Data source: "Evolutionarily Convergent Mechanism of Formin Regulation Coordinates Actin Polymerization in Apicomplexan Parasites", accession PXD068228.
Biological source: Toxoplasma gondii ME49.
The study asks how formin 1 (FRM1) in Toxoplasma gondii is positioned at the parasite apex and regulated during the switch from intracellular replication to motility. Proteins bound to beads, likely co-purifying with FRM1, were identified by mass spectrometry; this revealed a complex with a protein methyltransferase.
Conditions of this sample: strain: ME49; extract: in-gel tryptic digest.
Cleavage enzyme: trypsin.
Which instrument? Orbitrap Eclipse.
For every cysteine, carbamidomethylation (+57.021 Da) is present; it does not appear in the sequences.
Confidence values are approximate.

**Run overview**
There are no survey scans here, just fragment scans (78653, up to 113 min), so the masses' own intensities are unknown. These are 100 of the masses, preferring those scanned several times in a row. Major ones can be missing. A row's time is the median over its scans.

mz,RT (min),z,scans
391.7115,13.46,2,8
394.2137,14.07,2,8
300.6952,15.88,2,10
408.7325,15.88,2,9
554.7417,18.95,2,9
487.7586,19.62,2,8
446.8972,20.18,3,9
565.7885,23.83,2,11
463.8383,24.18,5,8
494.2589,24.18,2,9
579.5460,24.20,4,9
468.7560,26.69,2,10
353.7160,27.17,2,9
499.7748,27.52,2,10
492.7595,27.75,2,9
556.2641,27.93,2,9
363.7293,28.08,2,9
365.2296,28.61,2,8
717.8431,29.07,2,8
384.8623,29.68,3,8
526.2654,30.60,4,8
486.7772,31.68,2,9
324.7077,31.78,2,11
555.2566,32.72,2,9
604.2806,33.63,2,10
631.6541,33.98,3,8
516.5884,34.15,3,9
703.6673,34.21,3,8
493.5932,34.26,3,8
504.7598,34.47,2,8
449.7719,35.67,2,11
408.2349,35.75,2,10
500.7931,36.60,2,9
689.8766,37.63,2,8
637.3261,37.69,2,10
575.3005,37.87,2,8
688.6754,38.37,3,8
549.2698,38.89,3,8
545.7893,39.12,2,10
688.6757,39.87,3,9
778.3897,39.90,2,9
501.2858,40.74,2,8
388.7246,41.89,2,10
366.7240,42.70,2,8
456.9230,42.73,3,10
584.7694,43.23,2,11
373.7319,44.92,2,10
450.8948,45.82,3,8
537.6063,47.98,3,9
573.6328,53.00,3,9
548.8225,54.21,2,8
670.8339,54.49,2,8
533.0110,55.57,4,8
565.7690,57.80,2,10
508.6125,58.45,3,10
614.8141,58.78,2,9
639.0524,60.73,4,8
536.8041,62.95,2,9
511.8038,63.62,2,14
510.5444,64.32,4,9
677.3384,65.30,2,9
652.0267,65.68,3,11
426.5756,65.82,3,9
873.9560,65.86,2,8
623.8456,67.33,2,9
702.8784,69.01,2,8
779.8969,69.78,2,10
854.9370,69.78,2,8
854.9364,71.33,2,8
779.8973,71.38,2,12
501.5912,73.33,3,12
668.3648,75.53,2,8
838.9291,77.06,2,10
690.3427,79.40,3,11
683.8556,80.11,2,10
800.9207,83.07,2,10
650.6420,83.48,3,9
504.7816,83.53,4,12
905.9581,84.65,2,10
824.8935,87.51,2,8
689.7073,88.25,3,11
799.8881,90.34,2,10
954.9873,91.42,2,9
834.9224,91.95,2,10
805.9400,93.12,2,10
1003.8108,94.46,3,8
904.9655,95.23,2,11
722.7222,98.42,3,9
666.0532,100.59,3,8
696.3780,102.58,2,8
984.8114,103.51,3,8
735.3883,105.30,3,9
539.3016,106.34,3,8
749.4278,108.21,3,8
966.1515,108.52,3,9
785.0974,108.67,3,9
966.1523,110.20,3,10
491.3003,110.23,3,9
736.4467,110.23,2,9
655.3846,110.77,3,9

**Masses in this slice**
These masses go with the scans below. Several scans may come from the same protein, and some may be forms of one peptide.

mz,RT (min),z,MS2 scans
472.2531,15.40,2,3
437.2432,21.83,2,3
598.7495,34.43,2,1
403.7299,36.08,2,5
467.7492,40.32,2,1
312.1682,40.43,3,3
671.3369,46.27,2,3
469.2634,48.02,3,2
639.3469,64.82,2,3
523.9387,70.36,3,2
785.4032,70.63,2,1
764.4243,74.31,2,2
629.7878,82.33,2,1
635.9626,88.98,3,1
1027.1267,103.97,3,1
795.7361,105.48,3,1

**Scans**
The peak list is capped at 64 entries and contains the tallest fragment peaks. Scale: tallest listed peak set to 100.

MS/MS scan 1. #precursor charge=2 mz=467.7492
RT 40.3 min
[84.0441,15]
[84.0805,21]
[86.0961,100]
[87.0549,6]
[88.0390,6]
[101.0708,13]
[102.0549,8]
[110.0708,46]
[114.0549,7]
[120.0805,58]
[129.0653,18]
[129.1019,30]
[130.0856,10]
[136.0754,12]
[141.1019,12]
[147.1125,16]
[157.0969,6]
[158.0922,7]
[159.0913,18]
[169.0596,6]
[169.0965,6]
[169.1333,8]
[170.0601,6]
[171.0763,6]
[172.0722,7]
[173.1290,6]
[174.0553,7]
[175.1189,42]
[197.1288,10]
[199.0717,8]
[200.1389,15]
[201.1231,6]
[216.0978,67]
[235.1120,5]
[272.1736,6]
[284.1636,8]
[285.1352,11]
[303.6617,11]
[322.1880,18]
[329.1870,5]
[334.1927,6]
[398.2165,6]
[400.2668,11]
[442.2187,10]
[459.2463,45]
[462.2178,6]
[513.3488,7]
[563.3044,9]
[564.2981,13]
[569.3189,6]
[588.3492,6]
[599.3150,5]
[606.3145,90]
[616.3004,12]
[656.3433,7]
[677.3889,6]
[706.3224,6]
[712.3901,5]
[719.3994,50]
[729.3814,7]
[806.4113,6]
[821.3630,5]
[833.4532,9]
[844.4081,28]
Putative peptide: TNIFHFR (prob. 99%)
Assignments: {"86.0961": "Imm-L/I", "87.0549": "Imm-N", "110.0708": "Imm-H", "120.0805": "Imm-F", "158.0922": "y1-NH3+", "175.1189": "y1+", "199.0717": "b2-NH3+", "216.0978": "b2+", "285.1352": "int(FH)", "303.6617": "y4++", "322.1880": "y2+", "398.2165": "int(IFH)", "442.2187": "y3-NH3+", "459.2463": "y3+", "606.3145": "y4+", "719.3994": "y5+"}

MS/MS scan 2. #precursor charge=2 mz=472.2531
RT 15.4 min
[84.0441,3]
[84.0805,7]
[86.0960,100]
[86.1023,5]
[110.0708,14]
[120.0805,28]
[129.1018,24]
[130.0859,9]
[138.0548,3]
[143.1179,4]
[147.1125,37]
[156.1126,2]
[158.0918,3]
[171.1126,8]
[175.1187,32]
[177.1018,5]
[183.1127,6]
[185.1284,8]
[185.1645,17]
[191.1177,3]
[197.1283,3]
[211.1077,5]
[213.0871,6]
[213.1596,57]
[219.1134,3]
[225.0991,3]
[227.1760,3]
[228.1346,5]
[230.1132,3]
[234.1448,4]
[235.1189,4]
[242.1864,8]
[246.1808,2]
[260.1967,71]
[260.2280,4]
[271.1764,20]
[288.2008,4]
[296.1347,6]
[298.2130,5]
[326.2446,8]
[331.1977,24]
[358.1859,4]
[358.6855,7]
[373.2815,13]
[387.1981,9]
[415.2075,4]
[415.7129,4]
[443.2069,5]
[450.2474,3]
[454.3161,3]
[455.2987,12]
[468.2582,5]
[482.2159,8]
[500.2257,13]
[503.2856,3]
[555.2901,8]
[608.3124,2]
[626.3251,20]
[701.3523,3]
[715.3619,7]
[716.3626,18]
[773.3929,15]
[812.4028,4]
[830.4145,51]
Putative peptide: IGFASHPSK (prob. 99%)
Assignments: {"84.0805": "Imm-K-NH3", "86.0960": "Imm-L/I", "110.0708": "Imm-H", "120.0805": "Imm-F", "129.1018": "y1-H2O+", "130.0859": "y1-NH3+", "143.1179": "a2+", "147.1125": "y1+", "171.1126": "b2+", "191.1177": "int(FA-CO)", "219.1134": "int(FA)", "225.0991": "int(SH)", "234.1448": "y2+", "235.1189": "int(HP)", "296.1347": "int(ASH)", "331.1977": "y3+", "387.1981": "y7++", "415.7129": "y8++", "443.2069": "int(FASH)", "450.2474": "y4-H2O+", "468.2582": "y4+", "555.2901": "y5+", "608.3124": "y6-H2O+", "626.3251": "y6+", "773.3929": "y7+", "812.4028": "y8-H2O+", "830.4145": "y8+"}

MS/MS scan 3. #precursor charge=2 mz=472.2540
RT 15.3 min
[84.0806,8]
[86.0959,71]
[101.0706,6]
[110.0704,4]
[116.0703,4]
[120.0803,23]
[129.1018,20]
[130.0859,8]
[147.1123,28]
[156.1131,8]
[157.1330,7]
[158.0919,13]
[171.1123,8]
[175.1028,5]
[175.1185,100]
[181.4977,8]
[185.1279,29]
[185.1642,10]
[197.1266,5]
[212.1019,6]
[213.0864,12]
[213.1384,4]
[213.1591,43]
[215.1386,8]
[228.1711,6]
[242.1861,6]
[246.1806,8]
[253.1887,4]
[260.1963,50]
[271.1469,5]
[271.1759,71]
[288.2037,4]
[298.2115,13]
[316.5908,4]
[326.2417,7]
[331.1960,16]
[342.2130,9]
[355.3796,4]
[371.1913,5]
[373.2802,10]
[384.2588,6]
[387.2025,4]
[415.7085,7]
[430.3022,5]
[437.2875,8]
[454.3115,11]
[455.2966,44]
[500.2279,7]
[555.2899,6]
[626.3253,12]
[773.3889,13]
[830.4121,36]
Same precursor as scan 2 and at about the same time. Recurring here: scan 2's y1+, y3+, y5+, y6+, y7+, y7++, y8+ and y8++.
Putative peptide: IGFASHPSK (prob. 99%)
Assignments: {"84.0806": "Imm-K-NH3", "86.0959": "Imm-L/I", "110.0704": "Imm-H", "120.0803": "Imm-F", "129.1018": "y1-H2O+", "130.0859": "y1-NH3+", "147.1123": "y1+", "171.1123": "b2+", "331.1960": "y3+", "387.2025": "y7++", "415.7085": "y8++", "555.2899": "y5+", "626.3253": "y6+", "773.3889": "y7+", "830.4121": "y8+"}

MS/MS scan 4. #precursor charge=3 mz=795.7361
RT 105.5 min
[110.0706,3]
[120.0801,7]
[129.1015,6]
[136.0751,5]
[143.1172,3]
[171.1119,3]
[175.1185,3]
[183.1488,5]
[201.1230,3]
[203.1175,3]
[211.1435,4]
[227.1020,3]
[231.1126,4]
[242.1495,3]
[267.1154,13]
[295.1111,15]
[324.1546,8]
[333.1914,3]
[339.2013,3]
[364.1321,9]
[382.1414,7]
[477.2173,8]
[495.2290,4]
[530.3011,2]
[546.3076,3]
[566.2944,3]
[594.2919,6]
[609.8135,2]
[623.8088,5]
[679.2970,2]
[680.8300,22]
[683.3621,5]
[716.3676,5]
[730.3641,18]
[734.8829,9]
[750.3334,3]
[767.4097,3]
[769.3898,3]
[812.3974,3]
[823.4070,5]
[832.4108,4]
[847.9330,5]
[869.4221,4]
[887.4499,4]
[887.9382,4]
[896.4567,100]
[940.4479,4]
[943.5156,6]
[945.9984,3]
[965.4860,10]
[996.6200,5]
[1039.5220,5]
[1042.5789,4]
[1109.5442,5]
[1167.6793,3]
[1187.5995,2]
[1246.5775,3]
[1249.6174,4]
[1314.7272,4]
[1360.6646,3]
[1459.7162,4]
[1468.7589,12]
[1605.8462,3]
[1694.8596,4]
Putative peptide: M(ox)FSLVPPEPEEAVFLHNVWK (prob. 99%)
Assignments: {"110.0706": "Imm-H", "120.0801": "Imm-F", "129.1015": "y1-H2O+", "143.1172": "int(AV-CO)", "171.1119": "int(AV)", "201.1230": "int(SL)", "227.1020": "int(PE)", "231.1126": "b2-CH4SO+", "267.1154": "a2+", "295.1111": "b2+", "324.1546": "int(PPE)", "333.1914": "y2+", "364.1321": "b3-H2O+", "382.1414": "b3+", "477.2173": "b4-H2O+", "495.2290": "b4+", "530.3011": "b5-CH4SO+", "546.3076": "y4+", "594.2919": "b5+", "679.2970": "int(PPEPEE)", "683.3621": "y5+", "734.8829": "y12++", "847.9330": "y14++", "887.4499": "y15-H2O++", "887.9382": "y15-NH3++", "896.4567": "y15++", "943.5156": "y7+", "945.9984": "y16++", "1042.5789": "y8+", "1468.7589": "y12+", "1694.8596": "y14+"}

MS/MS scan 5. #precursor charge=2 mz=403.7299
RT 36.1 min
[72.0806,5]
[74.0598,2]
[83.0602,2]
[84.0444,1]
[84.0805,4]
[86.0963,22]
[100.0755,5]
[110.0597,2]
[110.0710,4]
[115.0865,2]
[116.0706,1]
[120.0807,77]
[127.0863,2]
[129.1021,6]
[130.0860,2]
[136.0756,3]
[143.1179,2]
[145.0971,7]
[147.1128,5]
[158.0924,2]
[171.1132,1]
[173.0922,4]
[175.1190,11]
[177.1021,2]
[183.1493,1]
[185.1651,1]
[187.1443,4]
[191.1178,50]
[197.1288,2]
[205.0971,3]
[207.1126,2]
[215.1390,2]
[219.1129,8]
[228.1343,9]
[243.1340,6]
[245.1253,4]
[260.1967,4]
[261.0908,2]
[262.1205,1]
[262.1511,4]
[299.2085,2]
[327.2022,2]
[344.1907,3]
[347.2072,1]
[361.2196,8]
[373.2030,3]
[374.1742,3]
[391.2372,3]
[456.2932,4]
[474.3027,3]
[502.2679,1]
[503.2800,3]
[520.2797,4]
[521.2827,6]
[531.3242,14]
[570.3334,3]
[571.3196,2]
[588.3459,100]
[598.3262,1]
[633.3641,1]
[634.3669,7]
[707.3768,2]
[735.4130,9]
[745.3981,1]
Putative peptide: AFGGLVSR (prob. 99%)
Assignments: {"72.0806": "Imm-V", "86.0963": "Imm-L/I", "120.0807": "Imm-F", "143.1179": "int(GL-CO)", "158.0924": "y1-NH3+", "171.1132": "int(GL)", "175.1190": "y1+", "177.1021": "int(FG-CO)", "191.1178": "a2+", "205.0971": "int(FG)", "219.1129": "b2+", "228.1343": "int(GGL)", "245.1253": "y2-NH3+", "262.1205": "int(FGG)", "262.1511": "y2+", "327.2022": "int(GGLV)", "344.1907": "y3-NH3+", "361.2196": "y3+", "456.2932": "y4-H2O+", "474.3027": "y4+", "531.3242": "y5+", "570.3334": "y6-H2O+", "571.3196": "y6-NH3+", "588.3459": "y6+", "735.4130": "y7+"}

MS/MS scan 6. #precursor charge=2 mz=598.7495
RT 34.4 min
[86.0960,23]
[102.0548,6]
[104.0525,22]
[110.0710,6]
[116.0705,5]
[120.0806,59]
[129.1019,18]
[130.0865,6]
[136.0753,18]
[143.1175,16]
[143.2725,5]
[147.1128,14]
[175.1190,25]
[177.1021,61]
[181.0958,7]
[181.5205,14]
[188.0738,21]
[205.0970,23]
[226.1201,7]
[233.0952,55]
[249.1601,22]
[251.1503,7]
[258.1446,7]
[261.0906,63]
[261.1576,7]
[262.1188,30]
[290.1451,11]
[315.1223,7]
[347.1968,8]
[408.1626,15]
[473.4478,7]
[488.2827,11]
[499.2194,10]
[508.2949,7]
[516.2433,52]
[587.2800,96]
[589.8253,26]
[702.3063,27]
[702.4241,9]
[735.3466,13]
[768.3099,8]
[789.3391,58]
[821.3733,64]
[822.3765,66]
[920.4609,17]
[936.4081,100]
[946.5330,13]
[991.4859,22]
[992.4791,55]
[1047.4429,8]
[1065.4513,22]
Putative peptide: MEFSDAPEDR (prob. 99%)
Assignments: {"102.0548": "Imm-E", "104.0525": "Imm-M", "120.0806": "Imm-F", "175.1190": "y1+", "233.0952": "a2+", "261.0906": "b2+", "290.1451": "y2+", "408.1626": "b3+", "499.2194": "y4-NH3+", "516.2433": "y4+", "587.2800": "y5+", "702.3063": "y6+", "789.3391": "y7+", "936.4081": "y8+", "1047.4429": "y9-H2O+", "1065.4513": "y9+"}

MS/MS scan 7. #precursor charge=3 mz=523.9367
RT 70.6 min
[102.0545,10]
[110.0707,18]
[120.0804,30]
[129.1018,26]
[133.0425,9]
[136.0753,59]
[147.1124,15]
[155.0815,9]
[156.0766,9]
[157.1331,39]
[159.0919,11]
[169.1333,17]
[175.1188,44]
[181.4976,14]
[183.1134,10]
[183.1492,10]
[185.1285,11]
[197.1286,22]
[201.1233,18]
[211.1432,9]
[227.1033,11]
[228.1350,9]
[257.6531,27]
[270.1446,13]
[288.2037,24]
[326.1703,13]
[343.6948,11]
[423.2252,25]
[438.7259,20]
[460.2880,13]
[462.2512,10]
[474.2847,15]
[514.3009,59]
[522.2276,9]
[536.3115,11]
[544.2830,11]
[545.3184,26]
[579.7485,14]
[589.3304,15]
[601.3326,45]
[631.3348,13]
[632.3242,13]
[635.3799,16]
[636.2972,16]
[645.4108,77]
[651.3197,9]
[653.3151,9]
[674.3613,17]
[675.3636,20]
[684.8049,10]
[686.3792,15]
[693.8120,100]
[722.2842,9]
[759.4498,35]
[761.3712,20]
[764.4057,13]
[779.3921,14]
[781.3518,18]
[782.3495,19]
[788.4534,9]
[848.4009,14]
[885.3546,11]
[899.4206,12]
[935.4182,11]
Putative peptide: VPPLDISSCSPELR (prob. 99%)
Assignments: {"102.0545": "Imm-E", "133.0425": "Imm-C(cam)", "169.1333": "a2+", "175.1188": "y1+", "197.1286": "b2+", "257.6531": "y4++", "288.2037": "y2+", "326.1703": "int(PLD)", "423.2252": "int(PPLD)", "514.3009": "y4+", "536.3115": "int(PPLDI)", "601.3326": "y5+", "635.3799": "b6+", "761.3712": "y6+", "848.4009": "y7+", "935.4182": "y8+"}

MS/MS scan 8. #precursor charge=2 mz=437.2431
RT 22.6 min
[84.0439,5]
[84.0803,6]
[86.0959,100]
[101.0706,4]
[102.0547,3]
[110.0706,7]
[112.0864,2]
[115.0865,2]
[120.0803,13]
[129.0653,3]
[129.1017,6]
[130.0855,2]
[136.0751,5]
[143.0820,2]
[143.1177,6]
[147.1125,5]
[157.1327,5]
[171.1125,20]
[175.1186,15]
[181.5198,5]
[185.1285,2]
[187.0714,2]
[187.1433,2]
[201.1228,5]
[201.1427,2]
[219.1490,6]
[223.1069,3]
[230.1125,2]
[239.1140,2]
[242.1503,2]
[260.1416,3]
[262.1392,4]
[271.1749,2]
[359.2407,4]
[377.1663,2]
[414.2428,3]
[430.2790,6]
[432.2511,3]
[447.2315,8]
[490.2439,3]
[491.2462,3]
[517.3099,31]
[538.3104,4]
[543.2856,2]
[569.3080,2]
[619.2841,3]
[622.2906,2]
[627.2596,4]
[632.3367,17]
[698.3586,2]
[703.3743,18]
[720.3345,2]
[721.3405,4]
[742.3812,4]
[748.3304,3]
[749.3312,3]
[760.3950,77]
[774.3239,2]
Putative peptide: IGADSAALR (prob. 99%)
Assignments: {"86.0959": "Imm-L/I", "101.0706": "int(GA-CO)", "112.0864": "Imm-R-NH3", "115.0865": "int(AA-CO)", "129.0653": "int(GA)", "143.0820": "int(AA)", "143.1177": "a2+", "157.1327": "int(AL-CO)", "171.1125": "b2+", "175.1186": "y1+", "185.1285": "int(AL)", "187.0714": "int(AD)", "230.1125": "int(SAA)", "242.1503": "b3+", "271.1749": "y2-NH3+", "359.2407": "y3+", "430.2790": "y4+", "517.3099": "y5+", "632.3367": "y6+", "703.3743": "y7+", "742.3812": "y8-H2O+", "760.3950": "y8+"}
Probably mixed in: FRADEEIGGGTR (3+, m/z 436.55): y5+ 447.2315, b4+ 490.2439, b5+ 619.2841, b6+ 748.3304

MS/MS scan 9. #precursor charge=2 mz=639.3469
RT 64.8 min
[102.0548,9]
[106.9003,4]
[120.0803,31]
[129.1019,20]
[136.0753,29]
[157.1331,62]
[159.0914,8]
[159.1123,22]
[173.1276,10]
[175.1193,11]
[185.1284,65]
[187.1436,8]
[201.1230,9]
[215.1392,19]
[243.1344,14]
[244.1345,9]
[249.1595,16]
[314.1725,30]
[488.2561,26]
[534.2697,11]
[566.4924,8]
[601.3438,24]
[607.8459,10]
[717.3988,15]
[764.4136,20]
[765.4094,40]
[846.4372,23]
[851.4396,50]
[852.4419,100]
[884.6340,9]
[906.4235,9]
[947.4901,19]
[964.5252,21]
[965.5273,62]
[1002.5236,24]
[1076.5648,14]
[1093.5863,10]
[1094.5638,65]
Putative peptide: ALELSYLNAQR (prob. 99%)
Assignments: {"102.0548": "Imm-E", "136.0753": "Imm-Y", "157.1331": "a2+", "175.1193": "y1+", "185.1284": "b2+", "314.1725": "b3+", "488.2561": "y4+", "601.3438": "y5+", "764.4136": "y6+", "851.4396": "y7+", "947.4901": "y8-NH3+", "964.5252": "y8+"}

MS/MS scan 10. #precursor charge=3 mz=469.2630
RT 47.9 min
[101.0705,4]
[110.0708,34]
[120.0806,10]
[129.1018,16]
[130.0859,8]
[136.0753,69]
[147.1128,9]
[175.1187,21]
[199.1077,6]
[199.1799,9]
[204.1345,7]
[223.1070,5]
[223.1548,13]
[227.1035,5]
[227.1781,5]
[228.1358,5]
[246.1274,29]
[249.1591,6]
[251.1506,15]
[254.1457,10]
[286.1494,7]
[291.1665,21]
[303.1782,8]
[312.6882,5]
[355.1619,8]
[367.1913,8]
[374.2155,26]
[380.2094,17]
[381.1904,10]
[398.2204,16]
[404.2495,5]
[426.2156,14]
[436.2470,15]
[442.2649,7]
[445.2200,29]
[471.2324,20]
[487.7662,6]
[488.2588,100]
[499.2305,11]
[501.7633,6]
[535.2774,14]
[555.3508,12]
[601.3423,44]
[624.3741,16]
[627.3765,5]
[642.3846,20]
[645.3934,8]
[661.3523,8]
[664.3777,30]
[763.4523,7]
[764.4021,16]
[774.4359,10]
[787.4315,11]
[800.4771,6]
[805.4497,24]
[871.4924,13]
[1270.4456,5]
Against scan 9, the neutral mass is about 128.09 Da heavier. The peaks in common include that scan's y1+, y4+, y5+ and y6+. Shifted by that mass: scan 9's b3+ to 442.2649 (b4+ here).
Putative peptide: KALELSYLNAQR (prob. 99%)
Assignments: {"101.0705": "Imm-Q", "136.0753": "Imm-Y", "175.1187": "y1+", "228.1358": "int(LN)", "286.1494": "y2-NH3+", "303.1782": "y2+", "312.6882": "b6-H2O++", "374.2155": "y3+", "426.2156": "y7++", "442.2649": "b4+", "471.2324": "y4-NH3+", "488.2588": "y4+", "555.3508": "b5+", "601.3423": "y5+", "624.3741": "b6-H2O+", "642.3846": "b6+", "764.4021": "y6+", "787.4315": "b7-H2O+", "805.4497": "b7+"}
Probably mixed in: HLFHPEQLISGK (3+, m/z 469.26): y1+ 147.1128, y2+ 204.1345, b2+ 251.1506, y3+ 291.1665, b3+ 398.2204, y4+ 404.2495, b4+ 535.2774, y6+ 645.3934, y7+ 774.4359, y8+ 871.4924

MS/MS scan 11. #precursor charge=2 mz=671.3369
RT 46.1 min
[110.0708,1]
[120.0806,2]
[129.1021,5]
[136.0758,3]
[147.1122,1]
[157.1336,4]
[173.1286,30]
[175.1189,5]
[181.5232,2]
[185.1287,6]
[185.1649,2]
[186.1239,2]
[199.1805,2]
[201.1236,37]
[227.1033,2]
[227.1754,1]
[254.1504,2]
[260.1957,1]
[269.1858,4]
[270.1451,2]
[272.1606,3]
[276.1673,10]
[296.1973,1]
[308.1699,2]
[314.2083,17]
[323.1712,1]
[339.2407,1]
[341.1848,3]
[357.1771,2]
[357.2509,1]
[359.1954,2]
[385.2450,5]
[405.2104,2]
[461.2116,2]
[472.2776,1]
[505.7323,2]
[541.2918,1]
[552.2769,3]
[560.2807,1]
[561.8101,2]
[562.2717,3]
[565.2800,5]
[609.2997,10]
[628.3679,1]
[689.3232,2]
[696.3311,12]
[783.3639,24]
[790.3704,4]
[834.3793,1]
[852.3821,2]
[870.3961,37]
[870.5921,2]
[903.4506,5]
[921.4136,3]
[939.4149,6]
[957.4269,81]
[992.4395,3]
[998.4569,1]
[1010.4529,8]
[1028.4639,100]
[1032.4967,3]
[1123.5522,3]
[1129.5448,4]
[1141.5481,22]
Putative peptide: SLIASSSSGFETR (prob. 99%)
Assignments: {"120.0806": "Imm-F", "157.1336": "int(IA-CO)", "173.1286": "a2+", "175.1189": "y1+", "185.1287": "int(IA)", "199.1805": "int(LI-CO)", "201.1236": "b2+", "227.1754": "int(LI)", "254.1504": "int(IAS-H2O)", "272.1606": "int(IAS)", "276.1673": "y2+", "296.1973": "b3-H2O+", "314.2083": "b3+", "357.2509": "a4+", "359.1954": "int(IASS)", "385.2450": "b4+", "405.2104": "y3+", "472.2776": "b5+", "505.7323": "y10-H2O++", "552.2769": "y4+", "562.2717": "y11-H2O++", "609.2997": "y5+", "696.3311": "y6+", "783.3639": "y7+", "852.3821": "y8-H2O+", "870.3961": "y8+", "939.4149": "y9-H2O+", "957.4269": "y9+", "1010.4529": "y10-H2O+", "1028.4639": "y10+", "1141.5481": "y11+"}

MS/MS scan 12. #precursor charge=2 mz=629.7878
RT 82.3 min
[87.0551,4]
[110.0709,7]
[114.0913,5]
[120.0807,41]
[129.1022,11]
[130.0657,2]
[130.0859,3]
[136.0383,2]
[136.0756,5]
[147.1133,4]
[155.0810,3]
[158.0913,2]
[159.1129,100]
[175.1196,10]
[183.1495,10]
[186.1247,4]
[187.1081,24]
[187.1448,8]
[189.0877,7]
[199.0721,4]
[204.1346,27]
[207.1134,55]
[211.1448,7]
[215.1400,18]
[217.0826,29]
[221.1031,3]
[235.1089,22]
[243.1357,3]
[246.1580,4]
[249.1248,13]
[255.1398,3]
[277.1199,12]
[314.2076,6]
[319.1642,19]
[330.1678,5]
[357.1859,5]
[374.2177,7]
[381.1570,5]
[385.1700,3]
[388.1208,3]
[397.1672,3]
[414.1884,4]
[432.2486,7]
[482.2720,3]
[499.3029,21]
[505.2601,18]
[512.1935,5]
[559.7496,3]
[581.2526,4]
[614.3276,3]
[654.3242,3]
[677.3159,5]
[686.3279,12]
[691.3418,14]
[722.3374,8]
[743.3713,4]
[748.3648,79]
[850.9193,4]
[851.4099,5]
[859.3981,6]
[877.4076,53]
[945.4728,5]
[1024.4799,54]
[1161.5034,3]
Putative peptide: SFFEGWMQAR (prob. 99%)
Assignments: {"120.0807": "Imm-F", "158.0913": "y1-NH3+", "175.1196": "y1+", "207.1134": "a2+", "235.1089": "b2+", "246.1580": "y2+", "249.1248": "int(FE-CO)", "277.1199": "int(FE)", "374.2177": "y3+", "505.2601": "y4+", "691.3418": "y5+", "748.3648": "y6+", "859.3981": "y7-H2O+", "877.4076": "y7+", "1024.4799": "y8+"}

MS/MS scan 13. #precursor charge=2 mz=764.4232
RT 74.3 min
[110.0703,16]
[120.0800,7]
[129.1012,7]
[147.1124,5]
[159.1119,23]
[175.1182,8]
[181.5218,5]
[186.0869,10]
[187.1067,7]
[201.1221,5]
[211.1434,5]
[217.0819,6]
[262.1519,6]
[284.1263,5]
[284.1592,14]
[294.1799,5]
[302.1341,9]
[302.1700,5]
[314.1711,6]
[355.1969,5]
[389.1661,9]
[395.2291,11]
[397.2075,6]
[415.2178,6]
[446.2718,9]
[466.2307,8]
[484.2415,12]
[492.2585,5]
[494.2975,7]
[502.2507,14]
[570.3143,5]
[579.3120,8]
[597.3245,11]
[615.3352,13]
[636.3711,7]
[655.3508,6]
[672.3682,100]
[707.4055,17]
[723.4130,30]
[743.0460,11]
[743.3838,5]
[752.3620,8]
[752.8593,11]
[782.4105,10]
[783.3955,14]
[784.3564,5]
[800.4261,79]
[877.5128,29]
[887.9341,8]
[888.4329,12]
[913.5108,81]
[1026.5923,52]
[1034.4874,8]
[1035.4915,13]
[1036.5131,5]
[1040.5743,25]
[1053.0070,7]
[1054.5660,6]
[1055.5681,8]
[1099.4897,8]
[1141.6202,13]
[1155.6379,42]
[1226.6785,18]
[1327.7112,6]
Putative peptide: LSTAELIQPEALSR (prob. 99%)
Assignments: {"175.1182": "y1+", "201.1221": "b2+", "262.1519": "y2+", "284.1263": "int(TAE-H2O)", "284.1592": "b3-H2O+", "302.1341": "int(TAE)", "302.1700": "b3+", "314.1711": "int(AEL)", "355.1969": "b4-H2O+", "389.1661": "int(STAE)", "415.2178": "int(TAEL)", "446.2718": "y4+", "484.2415": "b5-H2O+", "502.2507": "b5+", "597.3245": "b6-H2O+", "615.3352": "b6+", "672.3682": "y6+", "782.4105": "y7-H2O+", "783.3955": "y7-NH3+", "800.4261": "y7+", "913.5108": "y8+", "1026.5923": "y9+", "1155.6379": "y10+", "1226.6785": "y11+", "1327.7112": "y12+"}

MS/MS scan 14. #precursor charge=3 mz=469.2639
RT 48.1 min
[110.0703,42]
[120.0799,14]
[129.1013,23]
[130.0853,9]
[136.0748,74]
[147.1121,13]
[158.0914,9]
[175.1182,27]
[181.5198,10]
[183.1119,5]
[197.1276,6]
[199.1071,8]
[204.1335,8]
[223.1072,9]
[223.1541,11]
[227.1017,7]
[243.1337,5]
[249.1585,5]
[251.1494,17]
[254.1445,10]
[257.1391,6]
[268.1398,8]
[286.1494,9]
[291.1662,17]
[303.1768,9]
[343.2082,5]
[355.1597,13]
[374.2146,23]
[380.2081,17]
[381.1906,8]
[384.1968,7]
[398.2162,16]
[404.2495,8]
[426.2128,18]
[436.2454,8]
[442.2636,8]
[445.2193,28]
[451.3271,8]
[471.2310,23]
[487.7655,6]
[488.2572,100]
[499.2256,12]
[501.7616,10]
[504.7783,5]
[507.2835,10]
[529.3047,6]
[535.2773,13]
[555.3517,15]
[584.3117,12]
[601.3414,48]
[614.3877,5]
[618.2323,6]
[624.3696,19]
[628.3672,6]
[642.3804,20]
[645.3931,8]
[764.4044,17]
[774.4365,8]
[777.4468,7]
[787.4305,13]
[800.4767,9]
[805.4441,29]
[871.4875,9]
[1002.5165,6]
The same precursor as scan 10 and at about the same time. Shared peaks include scan 10's b6+, b7+, y1+, y2+, y3+, y4+, y5+ and y6+.
Putative peptide: KALELSYLNAQR (prob. 99%)
Assignments: {"136.0748": "Imm-Y", "158.0914": "y1-NH3+", "175.1182": "y1+", "183.1119": "b2-NH3+", "243.1337": "int(LE)", "286.1494": "y2-NH3+", "303.1768": "y2+", "374.2146": "y3+", "442.2636": "b4+", "471.2310": "y4-NH3+", "488.2572": "y4+", "555.3517": "b5+", "584.3117": "y5-NH3+", "601.3414": "y5+", "614.3877": "a6+", "624.3696": "b6-H2O+", "642.3804": "b6+", "764.4044": "y6+", "777.4468": "a7+", "787.4305": "b7-H2O+", "805.4441": "b7+"}
Probably mixed in: HLFHPEQLISGK (3+, m/z 469.26): y1+ 147.1121, y2+ 204.1335, b2+ 251.1494, y3+ 291.1662, b3+ 398.2162, y4+ 404.2495, b4+ 535.2773, y6+ 645.3931, y7+ 774.4365, y8+ 871.4875, b8+ 1002.5165

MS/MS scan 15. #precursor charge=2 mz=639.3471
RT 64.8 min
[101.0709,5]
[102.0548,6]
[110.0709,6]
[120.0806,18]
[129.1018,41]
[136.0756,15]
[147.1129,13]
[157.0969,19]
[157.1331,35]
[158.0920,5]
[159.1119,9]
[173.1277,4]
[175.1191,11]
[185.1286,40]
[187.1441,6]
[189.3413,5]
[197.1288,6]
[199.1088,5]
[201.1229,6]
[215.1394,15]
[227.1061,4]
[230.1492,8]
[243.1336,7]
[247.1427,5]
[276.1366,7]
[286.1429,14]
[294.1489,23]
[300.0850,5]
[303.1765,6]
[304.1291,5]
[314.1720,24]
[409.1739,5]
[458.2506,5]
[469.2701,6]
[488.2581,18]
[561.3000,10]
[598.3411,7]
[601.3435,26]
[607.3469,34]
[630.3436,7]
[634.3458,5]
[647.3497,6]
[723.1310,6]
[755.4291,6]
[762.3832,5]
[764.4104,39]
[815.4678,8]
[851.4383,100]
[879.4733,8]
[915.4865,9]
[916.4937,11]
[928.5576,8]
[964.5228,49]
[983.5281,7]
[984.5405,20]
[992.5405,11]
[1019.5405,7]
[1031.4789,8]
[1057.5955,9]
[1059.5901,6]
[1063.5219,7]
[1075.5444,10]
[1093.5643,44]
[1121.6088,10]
Same precursor as scan 9 and at about the same time. The peaks in common include that scan's b2+, b3+, y1+, y4+, y5+, y6+, y7+ and y8+.
Putative peptide: ALELSYLNAQR (prob. 99%)
Assignments: {"101.0709": "Imm-Q", "102.0548": "Imm-E", "136.0756": "Imm-Y", "157.1331": "a2+", "158.0920": "y1-NH3+", "173.1277": "int(LS-CO)", "175.1191": "y1+", "185.1286": "b2+", "201.1229": "int(LS)", "215.1394": "int(LE-CO)", "243.1336": "int(LE)", "303.1765": "y2+", "314.1720": "b3+", "488.2581": "y4+", "601.3435": "y5+", "630.3436": "precursor-H2O++", "764.4104": "y6+", "851.4383": "y7+", "964.5228": "y8+", "1075.5444": "y9-H2O+", "1093.5643": "y9+"}

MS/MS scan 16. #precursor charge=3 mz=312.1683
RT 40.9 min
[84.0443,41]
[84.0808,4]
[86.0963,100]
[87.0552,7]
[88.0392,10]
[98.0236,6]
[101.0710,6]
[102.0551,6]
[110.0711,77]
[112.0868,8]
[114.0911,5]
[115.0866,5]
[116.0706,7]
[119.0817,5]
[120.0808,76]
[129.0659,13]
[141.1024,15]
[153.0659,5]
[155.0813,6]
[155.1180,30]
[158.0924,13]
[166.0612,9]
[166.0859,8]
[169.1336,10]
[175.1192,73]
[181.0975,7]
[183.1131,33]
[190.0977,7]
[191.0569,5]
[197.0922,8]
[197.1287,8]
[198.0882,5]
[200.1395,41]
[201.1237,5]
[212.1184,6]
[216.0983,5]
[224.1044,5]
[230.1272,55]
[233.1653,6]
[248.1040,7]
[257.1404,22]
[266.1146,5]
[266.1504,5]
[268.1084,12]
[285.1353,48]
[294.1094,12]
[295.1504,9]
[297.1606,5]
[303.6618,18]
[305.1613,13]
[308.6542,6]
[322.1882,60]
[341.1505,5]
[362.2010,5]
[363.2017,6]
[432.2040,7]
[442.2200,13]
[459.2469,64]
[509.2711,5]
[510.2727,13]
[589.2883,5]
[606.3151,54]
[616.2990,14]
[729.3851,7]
The same neutral mass as scan 1, in a different charge state. The peaks in common include scan 1's b2+, y1+, y2+, y3+, y4+ and y4++.
Putative peptide: TNIFHFR (prob. 99%)
Assignments: {"86.0963": "Imm-L/I", "87.0552": "Imm-N", "110.0711": "Imm-H", "112.0868": "Imm-R-NH3", "120.0808": "Imm-F", "158.0924": "y1-NH3+", "175.1192": "y1+", "198.0882": "b2-H2O+", "216.0983": "b2+", "230.1272": "y3++", "257.1404": "int(FH-CO)", "285.1353": "int(FH)", "295.1504": "y4-NH3++", "303.6618": "y4++", "305.1613": "y2-NH3+", "322.1882": "y2+", "432.2040": "int(FHF)", "442.2200": "y3-NH3+", "459.2469": "y3+", "589.2883": "y4-NH3+", "606.3151": "y4+"}

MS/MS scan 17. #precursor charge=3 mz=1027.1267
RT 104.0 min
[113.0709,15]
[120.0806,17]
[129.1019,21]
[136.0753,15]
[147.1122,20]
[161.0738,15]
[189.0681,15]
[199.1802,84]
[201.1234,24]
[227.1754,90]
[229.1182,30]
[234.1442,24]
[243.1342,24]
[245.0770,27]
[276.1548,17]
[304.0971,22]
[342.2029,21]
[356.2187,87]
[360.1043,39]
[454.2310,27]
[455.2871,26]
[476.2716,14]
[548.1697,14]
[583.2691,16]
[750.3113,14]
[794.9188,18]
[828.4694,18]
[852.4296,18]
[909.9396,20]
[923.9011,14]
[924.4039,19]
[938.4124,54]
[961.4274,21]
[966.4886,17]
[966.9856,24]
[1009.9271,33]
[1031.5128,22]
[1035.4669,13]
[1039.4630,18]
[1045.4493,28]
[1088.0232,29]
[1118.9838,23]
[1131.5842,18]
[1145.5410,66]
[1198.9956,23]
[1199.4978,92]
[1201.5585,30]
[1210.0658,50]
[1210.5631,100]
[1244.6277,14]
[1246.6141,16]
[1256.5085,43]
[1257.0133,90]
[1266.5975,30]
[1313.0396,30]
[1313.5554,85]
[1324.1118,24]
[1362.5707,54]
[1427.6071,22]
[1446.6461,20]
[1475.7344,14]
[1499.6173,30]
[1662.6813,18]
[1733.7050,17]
Putative peptide: LLEVLDCFAGDIAYHYCTPEEEGYSK (prob. 99%)
Assignments: {"120.0806": "Imm-F", "129.1019": "y1-H2O+", "136.0753": "Imm-Y", "147.1122": "y1+", "199.1802": "a2+", "201.1234": "int(EV-CO)", "227.1754": "b2+", "229.1182": "int(EV)", "234.1442": "y2+", "243.1342": "int(LE)", "342.2029": "int(LEV)", "356.2187": "b3+", "454.2310": "y4+", "455.2871": "b4+", "583.2691": "y5+", "750.3113": "y12++", "923.9011": "y15++", "924.4039": "y15++ isotope", "938.4124": "y8+", "1009.9271": "y17++", "1039.4630": "y9+", "1045.4493": "y18++", "1118.9838": "y19++", "1198.9956": "y20++", "1199.4978": "y10+", "1256.5085": "y21++", "1257.0133": "y21++ isotope", "1313.0396": "y22++", "1362.5707": "y11+", "1499.6173": "y12+", "1662.6813": "y13+", "1733.7050": "y14+"}

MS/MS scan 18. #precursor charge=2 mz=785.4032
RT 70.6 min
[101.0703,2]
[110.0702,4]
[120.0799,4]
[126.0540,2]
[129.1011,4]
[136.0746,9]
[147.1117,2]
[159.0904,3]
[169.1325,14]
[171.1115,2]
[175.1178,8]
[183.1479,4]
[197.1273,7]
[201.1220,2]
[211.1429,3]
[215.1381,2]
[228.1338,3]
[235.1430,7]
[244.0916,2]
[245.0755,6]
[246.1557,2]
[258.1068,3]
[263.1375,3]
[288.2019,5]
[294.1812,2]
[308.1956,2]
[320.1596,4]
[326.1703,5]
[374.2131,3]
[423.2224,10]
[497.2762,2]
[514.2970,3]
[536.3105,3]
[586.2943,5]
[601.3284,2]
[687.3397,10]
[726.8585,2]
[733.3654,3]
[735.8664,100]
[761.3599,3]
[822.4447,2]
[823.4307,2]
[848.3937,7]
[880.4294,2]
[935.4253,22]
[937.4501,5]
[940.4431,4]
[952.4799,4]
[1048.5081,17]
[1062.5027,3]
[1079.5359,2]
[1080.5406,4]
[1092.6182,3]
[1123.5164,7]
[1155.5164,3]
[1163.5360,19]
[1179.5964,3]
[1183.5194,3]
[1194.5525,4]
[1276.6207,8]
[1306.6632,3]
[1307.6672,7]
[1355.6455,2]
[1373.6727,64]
Same neutral mass as scan 7, in a different charge state and at about the same time. Shared peaks include scan 7's b2+, y1+, y2+, y4+, y5+, y6+, y7+ and y8+.
Putative peptide: VPPLDISSCSPELR (prob. 99%)
Assignments: {"169.1325": "a2+", "175.1178": "y1+", "183.1479": "int(PL-CO)", "197.1273": "b2+", "201.1220": "int(IS)", "211.1429": "int(PL)", "288.2019": "y2+", "294.1812": "b3+", "308.1956": "int(PPL)", "326.1703": "int(PLD)", "423.2224": "int(PPLD)", "497.2762": "y4-NH3+", "514.2970": "y4+", "536.3105": "int(PPLDI)", "601.3284": "y5+", "687.3397": "y12++", "726.8585": "y13-H2O++", "735.8664": "y13++", "761.3599": "y6+", "848.3937": "y7+", "935.4253": "y8+", "1048.5081": "y9+", "1163.5360": "y10+", "1276.6207": "y11+", "1373.6727": "y12+"}

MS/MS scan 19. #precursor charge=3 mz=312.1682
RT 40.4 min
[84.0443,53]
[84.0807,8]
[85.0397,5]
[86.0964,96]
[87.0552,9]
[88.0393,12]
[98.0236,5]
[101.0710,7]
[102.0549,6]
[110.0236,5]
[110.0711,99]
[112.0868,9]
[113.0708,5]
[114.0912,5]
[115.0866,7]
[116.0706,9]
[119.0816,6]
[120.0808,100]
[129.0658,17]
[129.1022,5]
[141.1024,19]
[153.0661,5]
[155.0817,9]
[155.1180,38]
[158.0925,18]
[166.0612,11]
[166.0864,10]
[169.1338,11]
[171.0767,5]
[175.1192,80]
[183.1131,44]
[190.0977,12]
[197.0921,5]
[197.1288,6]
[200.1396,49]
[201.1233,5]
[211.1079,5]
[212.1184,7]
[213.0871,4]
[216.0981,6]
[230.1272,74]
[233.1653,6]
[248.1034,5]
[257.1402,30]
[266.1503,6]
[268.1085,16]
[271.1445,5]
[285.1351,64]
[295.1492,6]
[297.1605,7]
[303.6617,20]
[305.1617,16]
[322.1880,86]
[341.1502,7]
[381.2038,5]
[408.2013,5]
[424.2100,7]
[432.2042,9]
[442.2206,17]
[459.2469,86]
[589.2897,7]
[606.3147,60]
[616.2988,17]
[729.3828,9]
Same precursor as scan 16 and at about the same time. The peaks in common include that scan's b2+, y1+, y2+, y3+, y3++, y4+ and y4++.
Putative peptide: TNIFHFR (prob. 99%)
Assignments: {"86.0964": "Imm-L/I", "87.0552": "Imm-N", "110.0711": "Imm-H", "112.0868": "Imm-R-NH3", "120.0808": "Imm-F", "158.0925": "y1-NH3+", "175.1192": "y1+", "216.0981": "b2+", "230.1272": "y3++", "257.1402": "int(FH-CO)", "285.1351": "int(FH)", "295.1492": "y4-NH3++", "303.6617": "y4++", "305.1617": "y2-NH3+", "322.1880": "y2+", "432.2042": "int(FHF)", "442.2206": "y3-NH3+", "459.2469": "y3+", "589.2897": "y4-NH3+", "606.3147": "y4+"}

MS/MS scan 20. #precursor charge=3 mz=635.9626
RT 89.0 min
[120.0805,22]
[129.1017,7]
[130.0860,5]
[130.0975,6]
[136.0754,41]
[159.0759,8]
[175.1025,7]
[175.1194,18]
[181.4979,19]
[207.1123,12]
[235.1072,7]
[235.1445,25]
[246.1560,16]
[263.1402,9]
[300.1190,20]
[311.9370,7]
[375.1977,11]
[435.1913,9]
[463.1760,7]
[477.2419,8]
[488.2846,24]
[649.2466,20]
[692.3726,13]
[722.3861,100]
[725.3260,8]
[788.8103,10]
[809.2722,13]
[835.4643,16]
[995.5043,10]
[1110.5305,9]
Putative peptide: VYPSDYADCISFLEAR (prob. 99%)
Assignments: {"120.0805": "Imm-F", "136.0754": "Imm-Y", "175.1194": "y1+", "207.1123": "int(YA-CO)", "235.1072": "int(YA)", "235.1445": "a2+", "246.1560": "y2+", "263.1402": "b2+", "300.1190": "int(PSD)", "375.1977": "y3+", "488.2846": "y4+", "649.2466": "int(PSDYAD)", "722.3861": "y6+", "725.3260": "b6+", "835.4643": "y7+", "995.5043": "y8+", "1110.5305": "y9+"}

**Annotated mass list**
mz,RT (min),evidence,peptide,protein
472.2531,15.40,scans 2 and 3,IGFASHPSK,HotDog ACOT-type domain-containing protein (S8EZA3)
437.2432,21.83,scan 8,IGADSAALR,HotDog ACOT-type domain-containing protein (S8EZA3)
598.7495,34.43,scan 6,MEFSDAPEDR,HotDog ACOT-type domain-containing protein (S8EZA3)
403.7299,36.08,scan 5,AFGGLVSR,HotDog ACOT-type domain-containing protein (S8EZA3)
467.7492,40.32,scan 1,TNIFHFR,HotDog ACOT-type domain-containing protein (S8EZA3)
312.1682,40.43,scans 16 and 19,TNIFHFR,HotDog ACOT-type domain-containing protein (S8EZA3)
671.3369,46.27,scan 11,SLIASSSSGFETR,HotDog ACOT-type domain-containing protein (S8EZA3)
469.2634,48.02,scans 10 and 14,KALELSYLNAQR,HotDog ACOT-type domain-containing protein (S8EZA3)
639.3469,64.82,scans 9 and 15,ALELSYLNAQR,HotDog ACOT-type domain-containing protein (S8EZA3)
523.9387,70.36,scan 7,VPPLDISSCSPELR,HotDog ACOT-type domain-containing protein (S8EZA3)
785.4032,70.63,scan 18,VPPLDISSCSPELR,HotDog ACOT-type domain-containing protein (S8EZA3)
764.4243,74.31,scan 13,LSTAELIQPEALSR,HotDog ACOT-type domain-containing protein (S8EZA3)
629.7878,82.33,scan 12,SFFEGWMQAR,HotDog ACOT-type domain-containing protein (S8EZA3)
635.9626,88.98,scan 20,VYPSDYADCISFLEAR,HotDog ACOT-type domain-containing protein (S8EZA3)
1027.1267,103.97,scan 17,LLEVLDCFAGDIAYHYCTPEEEGYSK,HotDog ACOT-type domain-containing protein (S8EZA3)
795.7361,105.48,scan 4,M(ox)FSLVPPEPEEAVFLHNVWK,HotDog ACOT-type domain-containing protein (S8EZA3)

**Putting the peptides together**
- Scans 1, 2, 3, 4, 5, 6, 7, 8, 9, 10, 11, 12, 13, 14, 15, 16, 17, 18, 19 and 20: 14 peptides of HotDog ACOT-type domain-containing protein (TGME49_265360, S8EZA3). These scans cover residues 124-132, 149-167, 187-212, 225-234, 297-323, 330-349, 366-379, 383-402, 462-468 and 487-502 of its 516 residues.